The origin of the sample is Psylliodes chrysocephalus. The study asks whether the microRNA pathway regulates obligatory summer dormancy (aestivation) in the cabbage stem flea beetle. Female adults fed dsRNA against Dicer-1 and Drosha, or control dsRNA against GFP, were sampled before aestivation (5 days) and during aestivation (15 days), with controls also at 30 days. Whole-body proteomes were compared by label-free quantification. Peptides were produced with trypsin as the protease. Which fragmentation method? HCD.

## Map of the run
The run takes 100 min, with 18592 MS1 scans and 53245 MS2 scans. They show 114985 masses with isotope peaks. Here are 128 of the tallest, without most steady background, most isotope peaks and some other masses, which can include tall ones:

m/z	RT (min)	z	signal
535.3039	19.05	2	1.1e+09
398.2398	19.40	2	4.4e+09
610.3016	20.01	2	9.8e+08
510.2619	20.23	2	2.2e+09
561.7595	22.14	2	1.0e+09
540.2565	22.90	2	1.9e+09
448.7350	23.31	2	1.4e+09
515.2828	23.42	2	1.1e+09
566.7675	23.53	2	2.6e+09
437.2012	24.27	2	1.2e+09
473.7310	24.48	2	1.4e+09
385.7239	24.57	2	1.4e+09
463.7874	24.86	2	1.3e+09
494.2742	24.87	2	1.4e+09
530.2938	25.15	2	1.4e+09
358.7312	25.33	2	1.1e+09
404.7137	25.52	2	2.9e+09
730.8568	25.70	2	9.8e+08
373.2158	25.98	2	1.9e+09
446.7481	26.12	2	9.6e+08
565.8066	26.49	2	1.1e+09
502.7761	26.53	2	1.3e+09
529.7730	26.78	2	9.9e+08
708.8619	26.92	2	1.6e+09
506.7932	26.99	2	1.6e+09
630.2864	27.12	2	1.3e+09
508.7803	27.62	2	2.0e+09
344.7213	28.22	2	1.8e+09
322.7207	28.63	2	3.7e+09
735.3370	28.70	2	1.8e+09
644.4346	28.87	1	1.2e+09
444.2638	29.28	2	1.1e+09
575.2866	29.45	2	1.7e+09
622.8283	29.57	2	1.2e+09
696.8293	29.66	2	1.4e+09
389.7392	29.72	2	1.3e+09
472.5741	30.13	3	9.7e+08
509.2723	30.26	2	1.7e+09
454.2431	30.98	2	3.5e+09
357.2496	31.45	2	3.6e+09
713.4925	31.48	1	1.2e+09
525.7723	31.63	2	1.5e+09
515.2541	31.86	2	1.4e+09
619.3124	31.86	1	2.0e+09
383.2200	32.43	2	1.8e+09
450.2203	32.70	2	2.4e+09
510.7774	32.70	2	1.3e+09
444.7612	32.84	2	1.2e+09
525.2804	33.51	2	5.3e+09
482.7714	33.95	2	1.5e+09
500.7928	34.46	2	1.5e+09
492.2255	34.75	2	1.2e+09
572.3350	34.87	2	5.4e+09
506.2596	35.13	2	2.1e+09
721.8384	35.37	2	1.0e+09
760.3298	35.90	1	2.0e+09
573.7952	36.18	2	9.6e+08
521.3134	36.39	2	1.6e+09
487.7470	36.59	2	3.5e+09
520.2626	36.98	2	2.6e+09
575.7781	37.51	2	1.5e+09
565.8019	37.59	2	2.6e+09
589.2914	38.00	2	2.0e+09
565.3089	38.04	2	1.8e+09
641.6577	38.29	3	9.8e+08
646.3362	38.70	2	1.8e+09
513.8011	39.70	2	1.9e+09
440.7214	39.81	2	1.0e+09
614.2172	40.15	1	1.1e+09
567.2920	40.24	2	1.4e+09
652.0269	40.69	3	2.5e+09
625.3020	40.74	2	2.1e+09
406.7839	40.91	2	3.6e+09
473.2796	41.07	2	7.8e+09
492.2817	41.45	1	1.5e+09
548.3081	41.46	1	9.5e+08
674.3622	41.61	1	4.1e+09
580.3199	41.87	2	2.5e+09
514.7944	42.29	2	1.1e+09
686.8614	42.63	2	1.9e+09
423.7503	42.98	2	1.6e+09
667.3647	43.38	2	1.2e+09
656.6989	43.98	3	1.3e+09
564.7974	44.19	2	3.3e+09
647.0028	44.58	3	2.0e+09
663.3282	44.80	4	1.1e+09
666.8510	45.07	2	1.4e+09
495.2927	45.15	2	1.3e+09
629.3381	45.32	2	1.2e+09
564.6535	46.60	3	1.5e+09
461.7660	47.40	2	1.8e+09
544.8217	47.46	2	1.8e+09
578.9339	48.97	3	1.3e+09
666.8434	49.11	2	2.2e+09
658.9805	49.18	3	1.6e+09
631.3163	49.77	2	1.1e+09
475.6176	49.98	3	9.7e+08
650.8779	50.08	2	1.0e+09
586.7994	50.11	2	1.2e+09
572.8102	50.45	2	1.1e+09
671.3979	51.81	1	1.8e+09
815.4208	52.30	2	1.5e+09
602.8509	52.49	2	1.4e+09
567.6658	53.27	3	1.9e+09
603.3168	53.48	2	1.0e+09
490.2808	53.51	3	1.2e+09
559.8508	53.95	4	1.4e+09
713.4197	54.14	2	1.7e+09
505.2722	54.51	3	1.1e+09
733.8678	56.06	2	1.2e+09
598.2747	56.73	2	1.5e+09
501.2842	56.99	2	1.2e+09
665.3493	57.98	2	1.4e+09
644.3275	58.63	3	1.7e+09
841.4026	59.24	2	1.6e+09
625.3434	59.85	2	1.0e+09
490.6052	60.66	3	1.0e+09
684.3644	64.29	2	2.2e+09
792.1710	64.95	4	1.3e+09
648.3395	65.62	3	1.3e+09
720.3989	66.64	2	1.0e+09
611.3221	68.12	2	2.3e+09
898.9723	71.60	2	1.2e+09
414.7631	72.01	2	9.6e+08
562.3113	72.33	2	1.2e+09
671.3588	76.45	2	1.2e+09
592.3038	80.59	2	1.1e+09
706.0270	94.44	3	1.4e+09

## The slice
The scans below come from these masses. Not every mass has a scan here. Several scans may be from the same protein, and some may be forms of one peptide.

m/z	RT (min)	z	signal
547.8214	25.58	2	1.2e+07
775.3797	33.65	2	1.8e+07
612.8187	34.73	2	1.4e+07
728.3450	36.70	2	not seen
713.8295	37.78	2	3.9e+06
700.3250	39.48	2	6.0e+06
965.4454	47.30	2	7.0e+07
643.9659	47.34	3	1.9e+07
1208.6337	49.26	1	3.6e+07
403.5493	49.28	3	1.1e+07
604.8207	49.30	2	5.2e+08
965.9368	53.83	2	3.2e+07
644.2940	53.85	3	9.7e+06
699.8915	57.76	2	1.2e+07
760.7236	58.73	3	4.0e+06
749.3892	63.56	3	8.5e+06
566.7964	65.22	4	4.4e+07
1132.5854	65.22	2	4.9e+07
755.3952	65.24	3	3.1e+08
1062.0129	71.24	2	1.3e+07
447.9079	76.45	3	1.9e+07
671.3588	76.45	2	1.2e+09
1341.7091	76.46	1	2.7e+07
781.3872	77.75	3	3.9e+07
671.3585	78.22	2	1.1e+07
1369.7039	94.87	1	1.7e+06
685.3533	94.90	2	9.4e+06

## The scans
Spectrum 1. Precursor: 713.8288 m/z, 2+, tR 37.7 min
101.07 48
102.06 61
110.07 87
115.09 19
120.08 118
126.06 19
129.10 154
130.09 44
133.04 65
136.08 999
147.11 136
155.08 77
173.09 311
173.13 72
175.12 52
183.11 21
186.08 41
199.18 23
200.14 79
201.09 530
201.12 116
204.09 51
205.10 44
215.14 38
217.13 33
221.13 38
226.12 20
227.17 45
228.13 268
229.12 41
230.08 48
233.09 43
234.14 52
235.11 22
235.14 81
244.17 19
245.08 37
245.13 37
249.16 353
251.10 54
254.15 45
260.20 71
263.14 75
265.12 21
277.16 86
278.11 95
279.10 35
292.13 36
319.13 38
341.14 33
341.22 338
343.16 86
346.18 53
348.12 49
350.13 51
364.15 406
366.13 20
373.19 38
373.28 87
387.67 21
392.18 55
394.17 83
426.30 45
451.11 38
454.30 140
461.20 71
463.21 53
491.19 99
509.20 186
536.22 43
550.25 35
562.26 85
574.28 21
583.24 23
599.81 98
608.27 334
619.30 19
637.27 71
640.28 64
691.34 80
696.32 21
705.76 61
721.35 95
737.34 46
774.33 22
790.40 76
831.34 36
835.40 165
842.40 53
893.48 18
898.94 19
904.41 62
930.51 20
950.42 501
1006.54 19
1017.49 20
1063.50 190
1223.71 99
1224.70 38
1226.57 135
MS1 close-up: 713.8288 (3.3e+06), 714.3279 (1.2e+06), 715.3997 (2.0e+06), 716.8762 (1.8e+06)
Fragment annotation: imm(E) = 102.06, y1-H2O = 129.10, y1-NH3 = 130.09, imm(C(cam)) = 133.04, imm(Y) = 136.08, y1 = 147.11, a2 = 173.09, internal-NI-CO = 200.14, b2 = 201.09, internal-ID-CO = 201.12, internal-NI = 228.13, internal-ID = 229.12, internal-DN = 230.08, y2 = 234.14, internal-YI-CO = 249.16, internal-YI = 277.16, internal-IDN = 343.16, b3 = 364.15, internal-YID = 392.18, y3 = 394.17, y4-H2O = 491.19, y4 = 509.20, y5 = 608.27, y6 = 721.35, y7 = 835.40, y8 = 950.42, y9 = 1063.50, y10 = 1226.57
Peptide call: AEYIDNIVS[Formyl]C[Carbamidomethyl]SK (prob. 90%)
Source protein: Uncharacterized protein (PSYICH_LOCUS6820, A0A9P0GC37)

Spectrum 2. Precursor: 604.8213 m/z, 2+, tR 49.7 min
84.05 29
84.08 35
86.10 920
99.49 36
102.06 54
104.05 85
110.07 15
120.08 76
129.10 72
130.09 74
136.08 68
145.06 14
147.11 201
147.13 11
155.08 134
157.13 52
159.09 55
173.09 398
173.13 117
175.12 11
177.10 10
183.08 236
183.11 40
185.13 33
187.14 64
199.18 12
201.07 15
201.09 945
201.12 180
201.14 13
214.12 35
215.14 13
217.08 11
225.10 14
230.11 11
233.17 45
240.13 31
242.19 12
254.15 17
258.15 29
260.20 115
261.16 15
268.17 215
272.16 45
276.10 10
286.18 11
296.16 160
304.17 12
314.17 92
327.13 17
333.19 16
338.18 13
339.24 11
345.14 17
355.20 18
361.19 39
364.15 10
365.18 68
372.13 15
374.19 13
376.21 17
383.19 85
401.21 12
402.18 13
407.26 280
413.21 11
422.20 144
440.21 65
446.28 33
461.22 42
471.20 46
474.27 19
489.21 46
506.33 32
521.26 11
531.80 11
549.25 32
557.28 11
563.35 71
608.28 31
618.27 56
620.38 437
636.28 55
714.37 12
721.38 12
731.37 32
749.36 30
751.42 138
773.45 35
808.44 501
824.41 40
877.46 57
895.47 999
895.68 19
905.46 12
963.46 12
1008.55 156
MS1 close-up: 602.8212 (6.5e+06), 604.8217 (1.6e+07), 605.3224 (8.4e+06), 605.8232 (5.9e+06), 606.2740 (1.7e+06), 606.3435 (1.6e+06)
Fragment annotation: imm(E-H2O) = 84.05, imm(K-NH3) = 84.08, imm(L/I) = 86.10, a1 = 102.06, imm(M) = 104.05, imm(F) = 120.08, y1-H2O = 129.10, y1-NH3 = 130.09, internal-SG = 145.06, y1 = 147.11, internal-AI-CO = 157.13, a2 = 173.09, b2-H2O = 183.08, internal-AI = 185.13, b2 = 201.09, internal-GGV = 214.12, internal-FL-CO = 233.17, internal-ISG-H2O = 240.13, y2-H2O = 242.19, internal-AIS-H2O = 254.15, internal-ISG = 258.15, y2 = 260.20, internal-FL = 261.16, internal-AIS = 272.16, internal-SGM = 276.10, a3 = 286.18, b3-H2O = 296.16, b3 = 314.17, internal-GGVF = 361.19, y7++ = 376.21, b4-H2O = 383.19, b4 = 401.21, y3 = 407.26, b5-H2O = 440.21, y4 = 506.33, y5 = 563.35, y6 = 620.38, y7 = 751.42, y8 = 808.44, y9-H2O = 877.46, y9 = 895.47, y10 = 1008.55
Peptide call: EAISGMGGVFLK (prob. 99%)
Source protein: Uncharacterized protein (PSYICH_LOCUS6820, A0A9P0GC37)

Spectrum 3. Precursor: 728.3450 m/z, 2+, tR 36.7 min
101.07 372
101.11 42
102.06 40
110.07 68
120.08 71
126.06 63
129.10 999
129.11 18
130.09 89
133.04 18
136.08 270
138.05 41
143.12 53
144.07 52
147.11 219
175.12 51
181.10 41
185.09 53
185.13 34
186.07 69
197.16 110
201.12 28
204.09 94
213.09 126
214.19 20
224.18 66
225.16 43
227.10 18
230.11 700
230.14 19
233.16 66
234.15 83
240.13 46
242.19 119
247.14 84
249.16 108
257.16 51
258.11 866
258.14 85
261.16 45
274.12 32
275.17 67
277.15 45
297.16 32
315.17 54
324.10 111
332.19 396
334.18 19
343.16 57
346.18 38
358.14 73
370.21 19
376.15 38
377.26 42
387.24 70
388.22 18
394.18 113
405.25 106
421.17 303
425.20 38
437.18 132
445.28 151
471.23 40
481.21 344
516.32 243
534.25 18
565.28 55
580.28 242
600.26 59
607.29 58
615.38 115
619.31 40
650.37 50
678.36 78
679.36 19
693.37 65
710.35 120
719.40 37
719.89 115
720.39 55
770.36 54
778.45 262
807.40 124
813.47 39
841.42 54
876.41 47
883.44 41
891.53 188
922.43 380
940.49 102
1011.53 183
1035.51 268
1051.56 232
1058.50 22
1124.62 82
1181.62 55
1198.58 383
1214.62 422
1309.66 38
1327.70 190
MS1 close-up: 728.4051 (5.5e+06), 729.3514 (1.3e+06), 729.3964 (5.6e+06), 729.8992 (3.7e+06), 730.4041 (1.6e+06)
Relative to scan 1, this peptide measures about 29.03 Da heavier. Recurring here: that scan's y1, y2 and y3.
Fragment annotation: a1 = 101.07, imm(K) = 101.11, imm(E) = 102.06, y1-H2O = 129.10, y1-NH3 = 130.09, imm(C(cam)) = 133.04, imm(Y) = 136.08, y1 = 147.11, a2 = 230.11, y2 = 234.15, b2 = 258.11, internal-IDN = 343.16, y3 = 394.18, b3 = 421.17, y4 = 481.21, b4 = 534.25, y5 = 580.28, y6 = 693.37, y7 = 807.40, b7 = 876.41, y8 = 922.43, y9 = 1035.51, y10 = 1198.58
Peptide call: [Carbamidomethyl]-AEYIDNIVSC[Carbamidomethyl]SK (prob. 65%) / AE[Carbamidomethyl]YIDNIVSC[Carbamidomethyl]SK (prob. 5%)
Source protein: Uncharacterized protein (PSYICH_LOCUS6820, A0A9P0GC37), if the peptide is right

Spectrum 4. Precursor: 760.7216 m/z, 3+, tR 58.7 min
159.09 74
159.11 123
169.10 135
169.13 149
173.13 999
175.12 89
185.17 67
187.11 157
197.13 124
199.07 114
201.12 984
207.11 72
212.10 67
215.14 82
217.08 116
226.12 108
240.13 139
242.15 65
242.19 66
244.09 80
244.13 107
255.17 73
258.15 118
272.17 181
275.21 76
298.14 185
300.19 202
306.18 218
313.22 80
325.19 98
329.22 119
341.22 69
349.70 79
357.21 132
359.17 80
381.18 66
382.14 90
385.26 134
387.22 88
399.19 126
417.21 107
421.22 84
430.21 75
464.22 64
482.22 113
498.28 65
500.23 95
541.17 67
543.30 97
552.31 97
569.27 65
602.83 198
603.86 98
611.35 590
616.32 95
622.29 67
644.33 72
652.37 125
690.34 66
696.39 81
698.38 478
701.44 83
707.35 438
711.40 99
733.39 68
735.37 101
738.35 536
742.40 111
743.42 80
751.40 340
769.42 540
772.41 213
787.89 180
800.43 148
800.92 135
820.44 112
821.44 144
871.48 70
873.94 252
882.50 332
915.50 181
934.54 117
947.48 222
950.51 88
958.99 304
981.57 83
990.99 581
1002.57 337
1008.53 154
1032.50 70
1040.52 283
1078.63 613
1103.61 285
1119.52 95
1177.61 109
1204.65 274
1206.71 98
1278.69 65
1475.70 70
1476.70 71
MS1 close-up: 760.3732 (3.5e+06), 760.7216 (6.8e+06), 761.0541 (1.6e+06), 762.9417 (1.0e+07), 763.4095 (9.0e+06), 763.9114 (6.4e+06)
Fragment annotation: internal-VS-CO = 159.11, internal-VS-H2O = 169.10, internal-PV-CO = 169.13, a2 = 173.13, y1 = 175.12, internal-VS = 187.11, internal-PV = 197.13, b2 = 201.12, internal-DK = 244.13, y2 = 272.17, b3 = 300.19, y5++ = 306.18, y6++ = 349.70, internal-SFM[Oxidation] = 382.14, y3 = 385.26, b4 = 387.22, y11++ = 603.86, y5 = 611.35, y12-H2O++ = 652.37, y6 = 698.38, y7 = 769.42, y15++ = 873.94, y8 = 882.50, y16++ = 947.48, y17-CH4SO++ = 958.99, y9 = 981.57, y17++ = 990.99, y18-CH4SO++ = 1008.53, y18++ = 1040.52, y10 = 1078.63, y11 = 1206.71
Peptide call: SLVSFM[Oxidation]YDDKPVLASPEIPR (prob. 99%)
Source protein: Uncharacterized protein (PSYICH_LOCUS6820, A0A9P0GC37)

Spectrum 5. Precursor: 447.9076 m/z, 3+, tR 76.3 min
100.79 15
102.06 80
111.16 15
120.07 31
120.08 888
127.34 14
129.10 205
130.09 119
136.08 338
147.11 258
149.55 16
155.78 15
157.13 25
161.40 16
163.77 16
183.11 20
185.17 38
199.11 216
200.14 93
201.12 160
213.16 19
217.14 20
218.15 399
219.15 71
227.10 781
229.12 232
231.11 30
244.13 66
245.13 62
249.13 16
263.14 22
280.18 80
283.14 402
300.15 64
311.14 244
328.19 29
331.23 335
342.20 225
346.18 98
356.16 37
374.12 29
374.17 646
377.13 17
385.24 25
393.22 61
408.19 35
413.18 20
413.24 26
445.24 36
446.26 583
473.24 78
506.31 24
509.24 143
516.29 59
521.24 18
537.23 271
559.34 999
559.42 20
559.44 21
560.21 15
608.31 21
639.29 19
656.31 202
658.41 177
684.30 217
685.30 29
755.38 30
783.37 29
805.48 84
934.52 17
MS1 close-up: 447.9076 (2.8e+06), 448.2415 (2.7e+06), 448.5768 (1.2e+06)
Fragment annotation: imm(E) = 102.06, imm(F) = 120.08, y1-H2O = 129.10, y1-NH3 = 130.09, imm(Y) = 136.08, y1 = 147.11, internal-VL-CO = 185.17, internal-PE-CO = 199.11, y2-H2O = 200.14, y2-NH3 = 201.12, internal-VL = 213.16, internal-FP-CO = 217.14, y2 = 218.15, internal-PE = 227.10, internal-LD = 229.12, internal-FP = 245.13, y5++ = 280.18, a2 = 283.14, internal-DLA = 300.15, b2 = 311.14, internal-VLD = 328.19, y3 = 331.23, internal-LDL = 342.20, internal-FPE-H2O = 356.16, internal-FPE = 374.17, b3 = 408.19, internal-LDLA = 413.24, y4 = 446.26, internal-PEFV = 473.24, a4 = 509.24, y9++ = 516.29, internal-FPEF = 521.24, b4 = 537.23, y5 = 559.34, a5 = 656.31, y6 = 658.41, b5 = 684.30, a6 = 755.38, b6 = 783.37, y7 = 805.48, y8 = 934.52
Peptide call: YFPEFVLDLAK (prob. 99%)
Source protein: Uncharacterized protein (PSYICH_LOCUS6820, A0A9P0GC37)

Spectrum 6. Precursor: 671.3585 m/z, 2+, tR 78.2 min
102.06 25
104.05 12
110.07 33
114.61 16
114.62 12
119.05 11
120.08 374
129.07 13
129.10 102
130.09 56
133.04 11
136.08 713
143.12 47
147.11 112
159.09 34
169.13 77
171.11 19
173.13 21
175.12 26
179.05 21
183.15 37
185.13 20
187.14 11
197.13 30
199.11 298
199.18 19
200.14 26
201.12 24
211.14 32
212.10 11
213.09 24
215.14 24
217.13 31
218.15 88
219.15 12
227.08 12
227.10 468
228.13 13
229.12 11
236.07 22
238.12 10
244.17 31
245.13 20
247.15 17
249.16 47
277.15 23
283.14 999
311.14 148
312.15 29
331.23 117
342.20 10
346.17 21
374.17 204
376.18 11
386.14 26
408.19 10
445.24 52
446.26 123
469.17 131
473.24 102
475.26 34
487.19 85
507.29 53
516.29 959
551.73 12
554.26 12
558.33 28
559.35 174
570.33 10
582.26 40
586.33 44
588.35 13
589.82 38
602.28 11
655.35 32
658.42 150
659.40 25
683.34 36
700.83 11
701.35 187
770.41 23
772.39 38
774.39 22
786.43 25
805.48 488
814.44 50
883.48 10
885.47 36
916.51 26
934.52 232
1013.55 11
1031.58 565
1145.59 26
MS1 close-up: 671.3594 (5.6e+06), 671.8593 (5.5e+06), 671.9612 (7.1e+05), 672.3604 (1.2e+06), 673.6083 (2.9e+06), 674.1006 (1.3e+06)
Same neutral mass as scan 5, in a different charge state, but 2 min later. The peaks in common include that scan's y2, y3, y4, y5, y6, y7, y8 and y9++.
Fragment annotation: imm(E) = 102.06, imm(F) = 120.08, y1-H2O = 129.10, y1-NH3 = 130.09, imm(Y) = 136.08, y1 = 147.11, internal-LA = 185.13, internal-PE-CO = 199.11, y2-H2O = 200.14, y2-NH3 = 201.12, internal-FP-CO = 217.13, y2 = 218.15, internal-FV-CO = 219.15, internal-PE = 227.10, internal-LD = 229.12, internal-FP = 245.13, internal-FV = 247.15, a2 = 283.14, b2 = 311.14, y3 = 331.23, internal-LDL = 342.20, internal-FPE = 374.17, internal-EFV = 376.18, b3 = 408.19, y4 = 446.26, internal-PEFV = 473.24, internal-FVLD = 475.26, y9-H2O++ = 507.29, y9++ = 516.29, y5 = 559.35, internal-PEFVL = 586.33, y10++ = 589.82, y6 = 658.42, internal-PEFVLD = 701.35, y7 = 805.48, y8-H2O = 916.51, y8 = 934.52, y9 = 1031.58
Peptide call: YFPEFVLDLAK (prob. 99%)
Source protein: Uncharacterized protein (PSYICH_LOCUS6820, A0A9P0GC37)

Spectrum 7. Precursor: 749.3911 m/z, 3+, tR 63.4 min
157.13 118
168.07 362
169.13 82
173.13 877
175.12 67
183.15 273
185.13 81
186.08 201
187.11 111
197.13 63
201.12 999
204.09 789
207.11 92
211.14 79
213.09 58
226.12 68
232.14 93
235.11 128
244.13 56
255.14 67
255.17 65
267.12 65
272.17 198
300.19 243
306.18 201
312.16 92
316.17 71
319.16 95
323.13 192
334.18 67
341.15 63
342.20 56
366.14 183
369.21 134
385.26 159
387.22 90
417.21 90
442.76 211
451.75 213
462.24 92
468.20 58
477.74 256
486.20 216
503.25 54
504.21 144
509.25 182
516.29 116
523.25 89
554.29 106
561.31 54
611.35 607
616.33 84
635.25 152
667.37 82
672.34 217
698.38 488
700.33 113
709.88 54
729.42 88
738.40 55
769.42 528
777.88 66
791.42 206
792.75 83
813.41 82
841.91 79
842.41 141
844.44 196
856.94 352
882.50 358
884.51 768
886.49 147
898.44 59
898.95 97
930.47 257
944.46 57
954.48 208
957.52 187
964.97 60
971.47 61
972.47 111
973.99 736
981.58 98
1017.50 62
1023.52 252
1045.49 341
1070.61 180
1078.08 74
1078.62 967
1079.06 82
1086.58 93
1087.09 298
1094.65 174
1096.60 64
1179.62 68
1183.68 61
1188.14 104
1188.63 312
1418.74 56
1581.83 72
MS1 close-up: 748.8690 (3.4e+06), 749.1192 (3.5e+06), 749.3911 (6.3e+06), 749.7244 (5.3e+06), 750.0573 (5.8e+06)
Fragment annotation: internal-LA-CO = 157.13, internal-PV-CO = 169.13, a2 = 173.13, y1 = 175.12, internal-IP-CO = 183.15, internal-LA = 185.13, internal-VS = 187.11, internal-PV = 197.13, b2 = 201.12, internal-SF-CO = 207.11, internal-IP = 211.14, internal-SF = 235.11, internal-DK = 244.13, y2-NH3 = 255.14, y2 = 272.17, b3 = 300.19, y5++ = 306.18, internal-VSF-H2O = 316.17, internal-VSF = 334.18, internal-D[Dehydrated]DK = 341.15, b4-H2O = 369.21, y3 = 385.26, b4 = 387.22, internal-YD[Dehydrated]DK = 504.21, b5-H2O = 516.29, y5 = 611.35, y6 = 698.38, y13++ = 709.88, y7 = 769.42, y14++ = 791.42, y15++ = 856.94, y8 = 882.50, y16++ = 930.47, y17++ = 973.99, y9 = 981.58, y18++ = 1023.52, y10 = 1078.62, y14 = 1581.83
Peptide call: SLVSFMYD[Dehydrated]DKPVLASPEIPR (prob. 45%) / SLVSFMYDD[Dehydrated]KPVLASPEIPR (prob. 45%)
Source protein: Uncharacterized protein (PSYICH_LOCUS6820, A0A9P0GC37)

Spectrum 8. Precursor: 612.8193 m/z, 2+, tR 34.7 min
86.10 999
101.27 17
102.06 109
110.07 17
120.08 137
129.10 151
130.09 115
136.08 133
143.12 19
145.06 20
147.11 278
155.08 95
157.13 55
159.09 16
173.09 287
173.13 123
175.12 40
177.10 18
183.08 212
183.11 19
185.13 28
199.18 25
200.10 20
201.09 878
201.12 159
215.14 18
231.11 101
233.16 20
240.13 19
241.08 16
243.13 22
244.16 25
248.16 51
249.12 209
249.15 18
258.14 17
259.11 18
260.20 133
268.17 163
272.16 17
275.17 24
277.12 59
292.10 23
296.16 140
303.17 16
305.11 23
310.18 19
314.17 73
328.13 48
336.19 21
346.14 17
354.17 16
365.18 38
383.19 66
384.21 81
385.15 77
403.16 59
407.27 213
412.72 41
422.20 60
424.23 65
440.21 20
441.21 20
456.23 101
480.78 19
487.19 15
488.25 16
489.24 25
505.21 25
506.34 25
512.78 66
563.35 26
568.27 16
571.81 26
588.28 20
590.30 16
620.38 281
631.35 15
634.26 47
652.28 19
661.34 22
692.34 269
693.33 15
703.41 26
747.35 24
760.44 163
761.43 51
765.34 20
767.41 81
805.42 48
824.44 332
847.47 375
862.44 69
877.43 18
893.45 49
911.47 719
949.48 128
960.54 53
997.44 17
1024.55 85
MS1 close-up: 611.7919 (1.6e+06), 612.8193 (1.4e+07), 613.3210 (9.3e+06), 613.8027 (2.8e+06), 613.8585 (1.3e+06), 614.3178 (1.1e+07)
Compared with scan 2, the neutral mass is about 16.00 Da heavier. Shared peaks include that scan's b2, b3, y1, y2, y3, y4, y5 and y6. Shifted by that mass, divided by the ion's charge: scan 2's y7 to 767.41, y7++ to 384.21, y8 to 824.44, y9 to 911.47, y10 to 1024.55.
Fragment annotation: imm(L/I) = 86.10, a1 = 102.06, imm(F) = 120.08, y1-H2O = 129.10, y1-NH3 = 130.09, internal-SG = 145.06, y1 = 147.11, internal-AI-CO = 157.13, a2 = 173.09, b2-H2O = 183.08, internal-AI = 185.13, b2 = 201.09, internal-ISG-H2O = 240.13, internal-ISG = 258.14, y2 = 260.20, internal-AIS = 272.16, internal-SGM[Oxidation] = 292.10, b3-H2O = 296.16, b3 = 314.17, b4-H2O = 383.19, y7++ = 384.21, y3 = 407.27, y8++ = 412.72, y9-CH4SO++ = 424.23, b5-H2O = 440.21, y9++ = 456.23, y10-CH4SO++ = 480.78, y4 = 506.34, y10++ = 512.78, y5 = 563.35, y6 = 620.38, y8-CH4SO = 760.44, y7 = 767.41, y8 = 824.44, y9-CH4SO = 847.47, y9-H2O = 893.45, y9 = 911.47, y10-CH4SO = 960.54, y10 = 1024.55
Peptide call: EAISGM[Oxidation]GGVFLK (prob. 99%)
Source protein: Uncharacterized protein (PSYICH_LOCUS6820, A0A9P0GC37)

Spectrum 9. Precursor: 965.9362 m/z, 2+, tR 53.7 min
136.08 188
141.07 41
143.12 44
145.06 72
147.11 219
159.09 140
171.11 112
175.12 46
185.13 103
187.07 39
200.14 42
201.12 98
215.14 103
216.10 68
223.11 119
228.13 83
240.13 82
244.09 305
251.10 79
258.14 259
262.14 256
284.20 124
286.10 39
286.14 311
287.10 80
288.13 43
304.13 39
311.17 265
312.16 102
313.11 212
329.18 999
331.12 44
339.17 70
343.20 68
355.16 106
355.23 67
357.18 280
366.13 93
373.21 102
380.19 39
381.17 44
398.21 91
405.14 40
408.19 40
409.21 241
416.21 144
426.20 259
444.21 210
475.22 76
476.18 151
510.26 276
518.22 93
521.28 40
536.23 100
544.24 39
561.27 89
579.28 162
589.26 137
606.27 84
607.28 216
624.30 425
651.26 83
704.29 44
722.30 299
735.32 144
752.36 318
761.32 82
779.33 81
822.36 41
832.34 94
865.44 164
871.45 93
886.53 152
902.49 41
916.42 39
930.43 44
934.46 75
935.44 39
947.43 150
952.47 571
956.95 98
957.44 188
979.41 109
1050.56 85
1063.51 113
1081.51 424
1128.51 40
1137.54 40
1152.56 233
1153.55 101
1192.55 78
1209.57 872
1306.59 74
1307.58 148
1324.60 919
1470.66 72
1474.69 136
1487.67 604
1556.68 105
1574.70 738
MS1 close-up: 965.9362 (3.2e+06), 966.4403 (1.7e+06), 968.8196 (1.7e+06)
Fragment annotation: imm(Y) = 136.08, internal-GL-CO = 143.12, y1 = 147.11, internal-GL = 171.11, b2 = 187.07, internal-LS = 201.12, a3 = 216.10, internal-SY-CO = 223.11, internal-GLS-H2O = 240.13, b3 = 244.09, internal-SY = 251.10, internal-GLS = 258.14, y2 = 262.14, internal-N[Deamidated]GL = 286.14, a4 = 329.18, b4-H2O = 339.17, b4 = 357.18, internal-SYD = 366.13, y3 = 409.21, a5 = 416.21, b5-H2O = 426.20, b5 = 444.21, y4 = 510.26, a6 = 579.28, b6-H2O = 589.26, b6 = 607.28, y5 = 624.30, b7-H2O = 704.29, b7 = 722.30, y6 = 752.36, b9-H2O = 832.34, y7 = 865.44, y8-H2O = 934.46, y8-NH3 = 935.44, y8 = 952.47, y9-H2O = 1063.51, y9 = 1081.51, y10 = 1152.56, y11-NH3 = 1192.55, y11 = 1209.57, y12-H2O = 1306.59, b13 = 1307.58, y12 = 1324.60, y13 = 1487.67, y14-H2O = 1556.68, y14 = 1574.70
Peptide call: AN[Deamidated]GLSYDGAESLQNTFDK (prob. 98%)
Source protein: Uncharacterized protein (PSYICH_LOCUS6820, A0A9P0GC37)

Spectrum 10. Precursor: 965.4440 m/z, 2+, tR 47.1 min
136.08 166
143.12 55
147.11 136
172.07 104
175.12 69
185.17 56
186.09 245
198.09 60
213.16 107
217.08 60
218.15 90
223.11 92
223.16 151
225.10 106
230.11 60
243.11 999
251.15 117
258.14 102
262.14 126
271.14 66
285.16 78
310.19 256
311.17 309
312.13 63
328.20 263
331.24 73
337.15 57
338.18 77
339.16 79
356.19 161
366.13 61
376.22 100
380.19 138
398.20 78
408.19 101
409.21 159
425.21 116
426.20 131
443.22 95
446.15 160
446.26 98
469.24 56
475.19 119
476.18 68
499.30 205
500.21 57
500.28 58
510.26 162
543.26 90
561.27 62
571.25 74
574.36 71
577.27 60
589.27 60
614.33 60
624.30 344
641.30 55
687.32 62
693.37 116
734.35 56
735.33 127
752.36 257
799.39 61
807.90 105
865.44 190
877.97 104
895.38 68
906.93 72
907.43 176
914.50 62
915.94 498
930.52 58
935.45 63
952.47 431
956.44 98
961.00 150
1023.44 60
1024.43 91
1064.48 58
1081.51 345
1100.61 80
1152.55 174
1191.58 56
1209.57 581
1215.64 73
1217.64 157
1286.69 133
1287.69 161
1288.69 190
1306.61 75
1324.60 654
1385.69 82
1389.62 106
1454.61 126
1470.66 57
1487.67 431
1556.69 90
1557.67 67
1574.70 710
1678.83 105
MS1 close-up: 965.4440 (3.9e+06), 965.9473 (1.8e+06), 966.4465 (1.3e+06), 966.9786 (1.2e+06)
Relative to scan 9, the neutral mass is about 0.98 Da lighter. Recurring here: scan 9's y7, y8, y9, y10, y11, y12, y13 and y14. Shifted by that mass: that scan's b2 to 186.09, b3 to 243.11, b4 to 356.19, b5 to 443.22.
Fragment annotation: imm(Y) = 136.08, y1 = 147.11, internal-NG = 172.07, b2 = 186.09, internal-ES = 217.08, b3-H2O = 225.10, b3 = 243.11, internal-GLS = 258.14, y2 = 262.14, internal-NGL = 285.16, a4 = 328.20, b4-H2O = 338.18, b4-NH3 = 339.16, b4 = 356.19, internal-SYD = 366.13, y3 = 409.21, b5-H2O = 425.21, b5-NH3 = 426.20, b5 = 443.22, y4 = 510.26, b6-NH3 = 589.27, y5 = 624.30, y6-H2O = 734.35, y6-NH3 = 735.33, y6 = 752.36, y7 = 865.44, y8-NH3 = 935.45, y8 = 952.47, precursor-H2O++ = 956.44, y9-NH3 = 1064.48, y9 = 1081.51, y10 = 1152.55, y11 = 1209.57, y12 = 1324.60, y13 = 1487.67, y14-H2O = 1556.69, y14-NH3 = 1557.67, y14 = 1574.70
Peptide call: ANGLSYDGAESLQNTFDK (prob. 98%)
Source protein: Uncharacterized protein (PSYICH_LOCUS6820, A0A9P0GC37)

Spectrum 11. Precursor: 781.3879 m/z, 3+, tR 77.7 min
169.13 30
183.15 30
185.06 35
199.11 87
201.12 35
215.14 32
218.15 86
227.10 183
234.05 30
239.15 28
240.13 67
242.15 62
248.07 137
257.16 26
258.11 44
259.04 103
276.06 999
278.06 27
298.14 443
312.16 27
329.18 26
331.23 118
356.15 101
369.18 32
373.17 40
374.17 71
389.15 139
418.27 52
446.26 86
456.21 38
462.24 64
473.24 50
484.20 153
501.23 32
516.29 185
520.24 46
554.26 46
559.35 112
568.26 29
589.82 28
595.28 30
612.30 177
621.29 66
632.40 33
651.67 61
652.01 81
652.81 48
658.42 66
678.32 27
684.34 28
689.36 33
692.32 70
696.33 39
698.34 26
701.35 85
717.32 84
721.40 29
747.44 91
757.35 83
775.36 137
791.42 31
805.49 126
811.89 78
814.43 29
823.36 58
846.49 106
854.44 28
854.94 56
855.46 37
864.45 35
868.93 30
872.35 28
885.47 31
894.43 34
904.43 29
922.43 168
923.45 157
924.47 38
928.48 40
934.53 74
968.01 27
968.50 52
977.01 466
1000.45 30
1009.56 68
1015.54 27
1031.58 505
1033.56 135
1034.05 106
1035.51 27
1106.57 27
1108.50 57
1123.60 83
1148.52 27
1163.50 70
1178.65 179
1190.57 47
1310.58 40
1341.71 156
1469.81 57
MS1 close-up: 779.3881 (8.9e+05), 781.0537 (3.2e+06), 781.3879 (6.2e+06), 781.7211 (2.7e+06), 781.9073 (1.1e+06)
Fragment annotation: internal-PE-CO = 199.11, y2-NH3 = 201.12, y2 = 218.15, internal-PE = 227.10, a2 = 248.07, internal-QK = 257.16, internal-EQ = 258.11, b2 = 276.06, y3 = 331.23, internal-PEE = 356.15, internal-FPE = 374.17, b3 = 389.15, y4 = 446.26, internal-PEFV = 473.24, internal-PEEQ = 484.20, y9++ = 516.29, y5 = 559.35, y10++ = 589.82, internal-PEEQK = 612.30, y16+++ = 651.67, y16+++ isotope = 652.01, y6 = 658.42, y17+++ = 689.36, internal-PEFVLD = 701.35, internal-PEEQKY = 775.36, y7 = 805.49, y14-H2O++ = 854.94, y14-NH3++ = 855.46, b7 = 872.35, y15++ = 928.48, y8 = 934.53, y16-H2O++ = 968.01, y16-NH3++ = 968.50, y16++ = 977.01, b8 = 1000.45, y9 = 1031.58, y17++ = 1033.56, b9 = 1163.50, y10 = 1178.65, b10 = 1310.58, y11 = 1341.71, y12 = 1469.81
Peptide call: DC[Carbamidomethyl]LPEEQKYFPEFVLDLAK picked at isotope +1 (prob. 99%)
Source protein: Uncharacterized protein (PSYICH_LOCUS6820, A0A9P0GC37)

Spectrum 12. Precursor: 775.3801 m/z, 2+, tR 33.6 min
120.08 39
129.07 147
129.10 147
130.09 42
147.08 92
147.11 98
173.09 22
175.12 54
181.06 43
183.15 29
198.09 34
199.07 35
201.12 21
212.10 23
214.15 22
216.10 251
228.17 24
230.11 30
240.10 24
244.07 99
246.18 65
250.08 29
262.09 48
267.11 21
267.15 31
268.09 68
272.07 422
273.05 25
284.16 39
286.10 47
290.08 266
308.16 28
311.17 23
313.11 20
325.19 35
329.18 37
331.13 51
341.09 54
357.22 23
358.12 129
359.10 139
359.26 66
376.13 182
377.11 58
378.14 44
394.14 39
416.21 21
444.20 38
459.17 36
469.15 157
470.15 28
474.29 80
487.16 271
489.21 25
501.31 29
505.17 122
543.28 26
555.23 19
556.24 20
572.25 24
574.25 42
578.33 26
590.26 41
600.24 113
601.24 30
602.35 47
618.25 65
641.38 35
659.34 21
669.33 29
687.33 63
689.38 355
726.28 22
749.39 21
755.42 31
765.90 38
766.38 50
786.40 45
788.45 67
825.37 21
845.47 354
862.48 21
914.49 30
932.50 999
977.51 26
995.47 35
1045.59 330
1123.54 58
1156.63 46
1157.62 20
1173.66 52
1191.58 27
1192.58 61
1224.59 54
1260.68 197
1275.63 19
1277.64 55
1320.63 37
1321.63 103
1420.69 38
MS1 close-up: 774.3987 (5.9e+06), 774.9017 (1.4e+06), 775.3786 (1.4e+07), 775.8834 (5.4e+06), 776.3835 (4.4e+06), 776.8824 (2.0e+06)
Fragment annotation: no ion series assigned
Peptide call: unidentified

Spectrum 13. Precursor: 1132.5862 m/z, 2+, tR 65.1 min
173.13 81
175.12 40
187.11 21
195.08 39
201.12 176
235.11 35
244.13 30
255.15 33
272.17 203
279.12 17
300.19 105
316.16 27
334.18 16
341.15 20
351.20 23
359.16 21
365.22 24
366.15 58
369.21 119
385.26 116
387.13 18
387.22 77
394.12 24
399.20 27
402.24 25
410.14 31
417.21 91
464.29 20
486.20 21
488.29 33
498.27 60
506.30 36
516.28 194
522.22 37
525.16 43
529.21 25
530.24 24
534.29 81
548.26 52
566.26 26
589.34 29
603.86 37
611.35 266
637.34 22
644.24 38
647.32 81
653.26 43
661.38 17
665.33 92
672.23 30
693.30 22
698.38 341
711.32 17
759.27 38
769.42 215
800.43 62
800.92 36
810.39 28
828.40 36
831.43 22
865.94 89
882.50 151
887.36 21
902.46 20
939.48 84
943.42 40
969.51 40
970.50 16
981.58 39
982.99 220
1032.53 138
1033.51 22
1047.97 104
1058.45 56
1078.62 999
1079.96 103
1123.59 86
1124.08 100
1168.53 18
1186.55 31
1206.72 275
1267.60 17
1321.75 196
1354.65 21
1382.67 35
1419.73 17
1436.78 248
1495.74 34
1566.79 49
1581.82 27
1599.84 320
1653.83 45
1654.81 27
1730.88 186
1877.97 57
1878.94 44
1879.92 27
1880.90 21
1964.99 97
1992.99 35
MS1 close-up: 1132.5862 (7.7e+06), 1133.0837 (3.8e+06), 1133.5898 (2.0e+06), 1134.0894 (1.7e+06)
Compared with scan 4, the neutral mass is about 15.99 Da lighter. The peaks in common include that scan's y5, y6, y7, y8, y9, y10, y11 and y11++. Shifted by that mass, divided by the ion's charge: that scan's y15++ to 865.94, y16++ to 939.48, y17++ to 982.99, y18++ to 1032.53.
Fragment annotation: a2 = 173.13, y1 = 175.12, internal-VS = 187.11, b2 = 201.12, internal-SF = 235.11, internal-DK = 244.13, y2-NH3 = 255.15, y2 = 272.17, internal-FM = 279.12, b3 = 300.19, internal-VSF-H2O = 316.16, internal-VSF = 334.18, internal-DDK = 359.16, internal-SFM = 366.15, b4-H2O = 369.21, y3 = 385.26, b4 = 387.22, internal-YDD = 394.12, internal-MYD = 410.14, a5 = 506.30, b5-H2O = 516.28, internal-YDDK = 522.22, internal-MYDD = 525.16, internal-SFMY = 529.21, b5 = 534.29, y11++ = 603.86, y5 = 611.35, a6 = 637.34, b6-H2O = 647.32, y12++ = 661.38, b6 = 665.33, y6 = 698.38, y7 = 769.42, b7-H2O = 810.39, b7 = 828.40, y15++ = 865.94, y8 = 882.50, y16++ = 939.48, b8 = 943.42, y9 = 981.58, y17++ = 982.99, y18++ = 1032.53, b9 = 1058.45, y10 = 1078.62, precursor-H2O++ = 1123.59, precursor-NH3++ = 1124.08, b10-H2O = 1168.53, b10 = 1186.55, y11 = 1206.72, y12 = 1321.75, b12 = 1382.67, y13 = 1436.78, b13 = 1495.74, b14 = 1566.79, y14-H2O = 1581.82, y14 = 1599.84, b15 = 1653.83, y15 = 1730.88, b17 = 1879.92, y17 = 1964.99, b18 = 1992.99
Peptide call: SLVSFMYDDKPVLASPEIPR (prob. 99%)
Source protein: Uncharacterized protein (PSYICH_LOCUS6820, A0A9P0GC37)

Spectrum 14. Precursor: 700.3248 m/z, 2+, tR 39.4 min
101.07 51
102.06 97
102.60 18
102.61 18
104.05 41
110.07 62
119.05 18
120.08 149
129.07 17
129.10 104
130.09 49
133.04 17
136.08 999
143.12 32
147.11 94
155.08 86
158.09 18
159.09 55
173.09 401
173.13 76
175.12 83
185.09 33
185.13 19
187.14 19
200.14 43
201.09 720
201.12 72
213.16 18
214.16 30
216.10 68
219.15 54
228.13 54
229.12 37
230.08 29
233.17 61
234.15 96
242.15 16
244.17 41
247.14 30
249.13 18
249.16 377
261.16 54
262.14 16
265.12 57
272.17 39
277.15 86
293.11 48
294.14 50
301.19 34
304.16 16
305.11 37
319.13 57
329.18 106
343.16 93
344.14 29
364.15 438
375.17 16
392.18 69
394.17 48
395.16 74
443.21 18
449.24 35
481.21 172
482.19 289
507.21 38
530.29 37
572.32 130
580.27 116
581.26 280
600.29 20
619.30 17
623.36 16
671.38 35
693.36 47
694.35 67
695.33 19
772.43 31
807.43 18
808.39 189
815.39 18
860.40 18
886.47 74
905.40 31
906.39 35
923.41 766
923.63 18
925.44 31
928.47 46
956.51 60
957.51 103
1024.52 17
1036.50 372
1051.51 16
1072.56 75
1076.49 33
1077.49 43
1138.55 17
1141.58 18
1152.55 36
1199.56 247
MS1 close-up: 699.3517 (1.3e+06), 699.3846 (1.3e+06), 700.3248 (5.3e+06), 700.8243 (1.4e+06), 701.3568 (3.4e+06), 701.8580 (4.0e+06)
Compared with scan 1, this peptide measures about 27.01 Da lighter. Recurring here: scan 1's b2, b3, y1, y2 and y3. Shifted by that mass: that scan's y7 to 808.39, y8 to 923.41, y9 to 1036.50, y10 to 1199.56.
Fragment annotation: imm(E) = 102.06, y1-H2O = 129.10, y1-NH3 = 130.09, imm(C(cam)) = 133.04, imm(Y) = 136.08, y1 = 147.11, a2 = 173.09, b2 = 201.09, internal-ID-CO = 201.12, internal-IV = 213.16, internal-ID = 229.12, y2 = 234.15, internal-YI-CO = 249.16, internal-EY-CO = 265.12, internal-YI = 277.15, internal-EY = 293.11, internal-IDN[Deamidated] = 344.14, b3 = 364.15, internal-YID = 392.18, y3 = 394.17, internal-DN[Deamidated]IV = 443.21, y4 = 481.21, internal-YIDN[Deamidated] = 507.21, y5 = 580.27, y6 = 693.36, y7 = 808.39, y8-H2O = 905.40, y8-NH3 = 906.39, y8 = 923.41, y9 = 1036.50, y10 = 1199.56
Peptide call: AEYIDN[Deamidated]IVSC[Carbamidomethyl]SK (prob. 90%)
Source protein: Uncharacterized protein (PSYICH_LOCUS6820, A0A9P0GC37)

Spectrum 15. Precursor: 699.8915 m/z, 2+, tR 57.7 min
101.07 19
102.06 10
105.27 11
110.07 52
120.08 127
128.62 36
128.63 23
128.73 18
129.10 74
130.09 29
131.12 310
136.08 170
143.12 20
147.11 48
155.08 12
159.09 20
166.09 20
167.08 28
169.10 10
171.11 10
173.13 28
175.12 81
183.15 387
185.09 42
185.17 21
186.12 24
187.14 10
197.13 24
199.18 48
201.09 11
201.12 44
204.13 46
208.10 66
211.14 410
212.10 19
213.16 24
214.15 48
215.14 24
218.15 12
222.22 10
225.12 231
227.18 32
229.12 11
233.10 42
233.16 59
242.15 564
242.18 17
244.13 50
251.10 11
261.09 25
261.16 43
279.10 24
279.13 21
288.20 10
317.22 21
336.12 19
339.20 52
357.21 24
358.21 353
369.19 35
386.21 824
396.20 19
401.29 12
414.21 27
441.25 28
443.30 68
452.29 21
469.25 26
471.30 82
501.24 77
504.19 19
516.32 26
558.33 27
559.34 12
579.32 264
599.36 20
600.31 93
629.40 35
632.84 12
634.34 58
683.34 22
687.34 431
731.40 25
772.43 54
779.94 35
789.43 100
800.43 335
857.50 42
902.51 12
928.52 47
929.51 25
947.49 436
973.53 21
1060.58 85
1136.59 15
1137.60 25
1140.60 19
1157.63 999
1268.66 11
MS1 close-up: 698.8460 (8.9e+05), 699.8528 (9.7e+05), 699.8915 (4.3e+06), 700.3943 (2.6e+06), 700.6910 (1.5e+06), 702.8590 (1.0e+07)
Fragment annotation: imm(Q) = 101.07, imm(F) = 120.08, internal-IS-CO = 173.13, y1 = 175.12, internal-PL-CO = 183.15, internal-IS = 201.12, internal-PL = 211.14, internal-PN = 212.10, a2 = 214.15, b2-NH3 = 225.12, internal-LF-CO = 233.16, b2 = 242.15, internal-LF = 261.16, b3 = 339.20, internal-PLF = 358.21, y3-NH3 = 369.19, y3 = 386.21, b4 = 452.29, internal-PLFI = 471.30, y4 = 501.24, internal-PLFIS = 558.33, y10++ = 579.32, b5 = 599.36, y5 = 600.31, y11-H2O++ = 634.34, y6 = 687.34, y7 = 800.43, y8 = 947.49, y9 = 1060.58, y10-NH3 = 1140.60, y10 = 1157.63, y11-NH3 = 1268.66
Peptide call: IQPLFISVDPNR (prob. 99%)
Source protein: Uncharacterized protein (PSYICH_LOCUS3955, A0A9P0G981)

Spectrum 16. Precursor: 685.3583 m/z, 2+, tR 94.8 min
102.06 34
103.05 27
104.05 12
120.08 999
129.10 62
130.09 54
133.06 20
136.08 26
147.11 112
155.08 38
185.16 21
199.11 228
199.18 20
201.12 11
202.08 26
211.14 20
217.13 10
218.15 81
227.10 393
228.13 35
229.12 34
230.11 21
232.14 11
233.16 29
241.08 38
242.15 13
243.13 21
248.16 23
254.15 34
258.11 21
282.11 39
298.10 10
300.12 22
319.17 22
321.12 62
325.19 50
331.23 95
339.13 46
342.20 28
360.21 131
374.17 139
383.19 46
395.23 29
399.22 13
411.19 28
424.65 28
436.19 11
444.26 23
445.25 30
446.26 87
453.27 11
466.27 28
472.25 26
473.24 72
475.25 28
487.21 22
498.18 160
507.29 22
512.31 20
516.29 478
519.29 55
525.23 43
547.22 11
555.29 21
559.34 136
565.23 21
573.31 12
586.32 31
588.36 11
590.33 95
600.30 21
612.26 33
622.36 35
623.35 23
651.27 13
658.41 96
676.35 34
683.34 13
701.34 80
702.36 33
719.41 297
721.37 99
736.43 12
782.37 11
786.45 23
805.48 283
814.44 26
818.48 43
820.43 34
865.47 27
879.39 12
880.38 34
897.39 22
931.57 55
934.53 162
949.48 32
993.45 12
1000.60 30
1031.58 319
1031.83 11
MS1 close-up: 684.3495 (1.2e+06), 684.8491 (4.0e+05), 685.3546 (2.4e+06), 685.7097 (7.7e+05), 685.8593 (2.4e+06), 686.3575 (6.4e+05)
Relative to scan 6, the neutral mass is about 28.00 Da heavier. Shared peaks include that scan's y3, y4, y5, y6, y7, y8, y9 and y9++. Moved by the same mass: scan 6's b2 to 339.13, b3 to 436.19.
Fragment annotation: imm(E) = 102.06, imm(F) = 120.08, y1-H2O = 129.10, y1-NH3 = 130.09, imm(Y) = 136.08, y1 = 147.11, internal-PE-CO = 199.11, y2-NH3 = 201.12, y2 = 218.15, internal-PE = 227.10, internal-LD = 229.12, b2-H2O = 321.12, y3 = 331.23, b2 = 339.13, internal-LDL = 342.20, internal-FPE = 374.17, b3 = 436.19, y4 = 446.26, internal-PEFV = 473.24, internal-FVLD = 475.25, y9-H2O++ = 507.29, y9++ = 516.29, b4-H2O = 547.22, y5 = 559.34, b4 = 565.23, internal-PEFVL = 586.32, y6 = 658.41, precursor-H2O++ = 676.35, y7 = 805.48, y8 = 934.53, y9 = 1031.58
Peptide call: [Formyl]-YFPEFVLDLAK (prob. 85%)
Source protein: Uncharacterized protein (PSYICH_LOCUS6820, A0A9P0GC37)

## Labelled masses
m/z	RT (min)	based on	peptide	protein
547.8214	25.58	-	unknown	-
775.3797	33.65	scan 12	unknown	-
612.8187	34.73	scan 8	EAISGM[Oxidation]GGVFLK	Uncharacterized protein (A0A9P0GC37)
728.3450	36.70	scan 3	[Carbamidomethyl]-AEYIDNIVSC[Carbamidomethyl]SK (uncertain)	Uncharacterized protein (A0A9P0GC37), if the peptide is right
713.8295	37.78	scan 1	AEYIDNIVS[Formyl]C[Carbamidomethyl]SK	Uncharacterized protein (A0A9P0GC37)
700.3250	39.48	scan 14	AEYIDN[Deamidated]IVSC[Carbamidomethyl]SK	Uncharacterized protein (A0A9P0GC37)
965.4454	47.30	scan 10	ANGLSYDGAESLQNTFDK	Uncharacterized protein (A0A9P0GC37)
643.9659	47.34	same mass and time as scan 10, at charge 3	ANGLSYDGAESLQNTFDK	Uncharacterized protein (A0A9P0GC37)
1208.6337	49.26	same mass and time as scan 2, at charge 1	EAISGMGGVFLK	Uncharacterized protein (A0A9P0GC37)
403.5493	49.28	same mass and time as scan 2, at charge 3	EAISGMGGVFLK	Uncharacterized protein (A0A9P0GC37)
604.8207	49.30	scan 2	EAISGMGGVFLK	Uncharacterized protein (A0A9P0GC37)
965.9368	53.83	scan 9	AN[Deamidated]GLSYDGAESLQNTFDK	Uncharacterized protein (A0A9P0GC37)
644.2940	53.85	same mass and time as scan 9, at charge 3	AN[Deamidated]GLSYDGAESLQNTFDK	Uncharacterized protein (A0A9P0GC37)
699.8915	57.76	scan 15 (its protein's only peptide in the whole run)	IQPLFISVDPNR	Uncharacterized protein (A0A9P0G981) (rests on one peptide)
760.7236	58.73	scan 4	SLVSFM[Oxidation]YDDKPVLASPEIPR	Uncharacterized protein (A0A9P0GC37)
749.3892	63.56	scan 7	SLVSFMYD[Dehydrated]DKPVLASPEIPR (site uncertain)	Uncharacterized protein (A0A9P0GC37)
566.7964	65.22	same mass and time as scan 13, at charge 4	SLVSFMYDDKPVLASPEIPR	Uncharacterized protein (A0A9P0GC37)
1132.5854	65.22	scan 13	SLVSFMYDDKPVLASPEIPR	Uncharacterized protein (A0A9P0GC37)
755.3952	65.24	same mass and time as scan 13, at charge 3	SLVSFMYDDKPVLASPEIPR	Uncharacterized protein (A0A9P0GC37)
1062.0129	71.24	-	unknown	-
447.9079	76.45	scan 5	YFPEFVLDLAK	Uncharacterized protein (A0A9P0GC37)
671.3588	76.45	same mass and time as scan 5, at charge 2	YFPEFVLDLAK	Uncharacterized protein (A0A9P0GC37)
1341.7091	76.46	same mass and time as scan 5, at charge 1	YFPEFVLDLAK	Uncharacterized protein (A0A9P0GC37)
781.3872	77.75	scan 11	DC[Carbamidomethyl]LPEEQKYFPEFVLDLAK picked at isotope +1	Uncharacterized protein (A0A9P0GC37)
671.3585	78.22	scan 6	YFPEFVLDLAK	Uncharacterized protein (A0A9P0GC37)
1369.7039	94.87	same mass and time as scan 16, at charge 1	[Formyl]-YFPEFVLDLAK	Uncharacterized protein (A0A9P0GC37)
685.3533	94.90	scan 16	[Formyl]-YFPEFVLDLAK	Uncharacterized protein (A0A9P0GC37)

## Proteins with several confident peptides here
- Scans 1, 2, 4, 5, 6, 7, 8, 9, 10, 11, 13, 14 and 16: 6 peptides of Uncharacterized protein (PSYICH_LOCUS6820, A0A9P0GC37). These scans cover residues 33-44, 56-73, 89-100 and 108-146 of its 229 residues. Scan 3 may belong here too.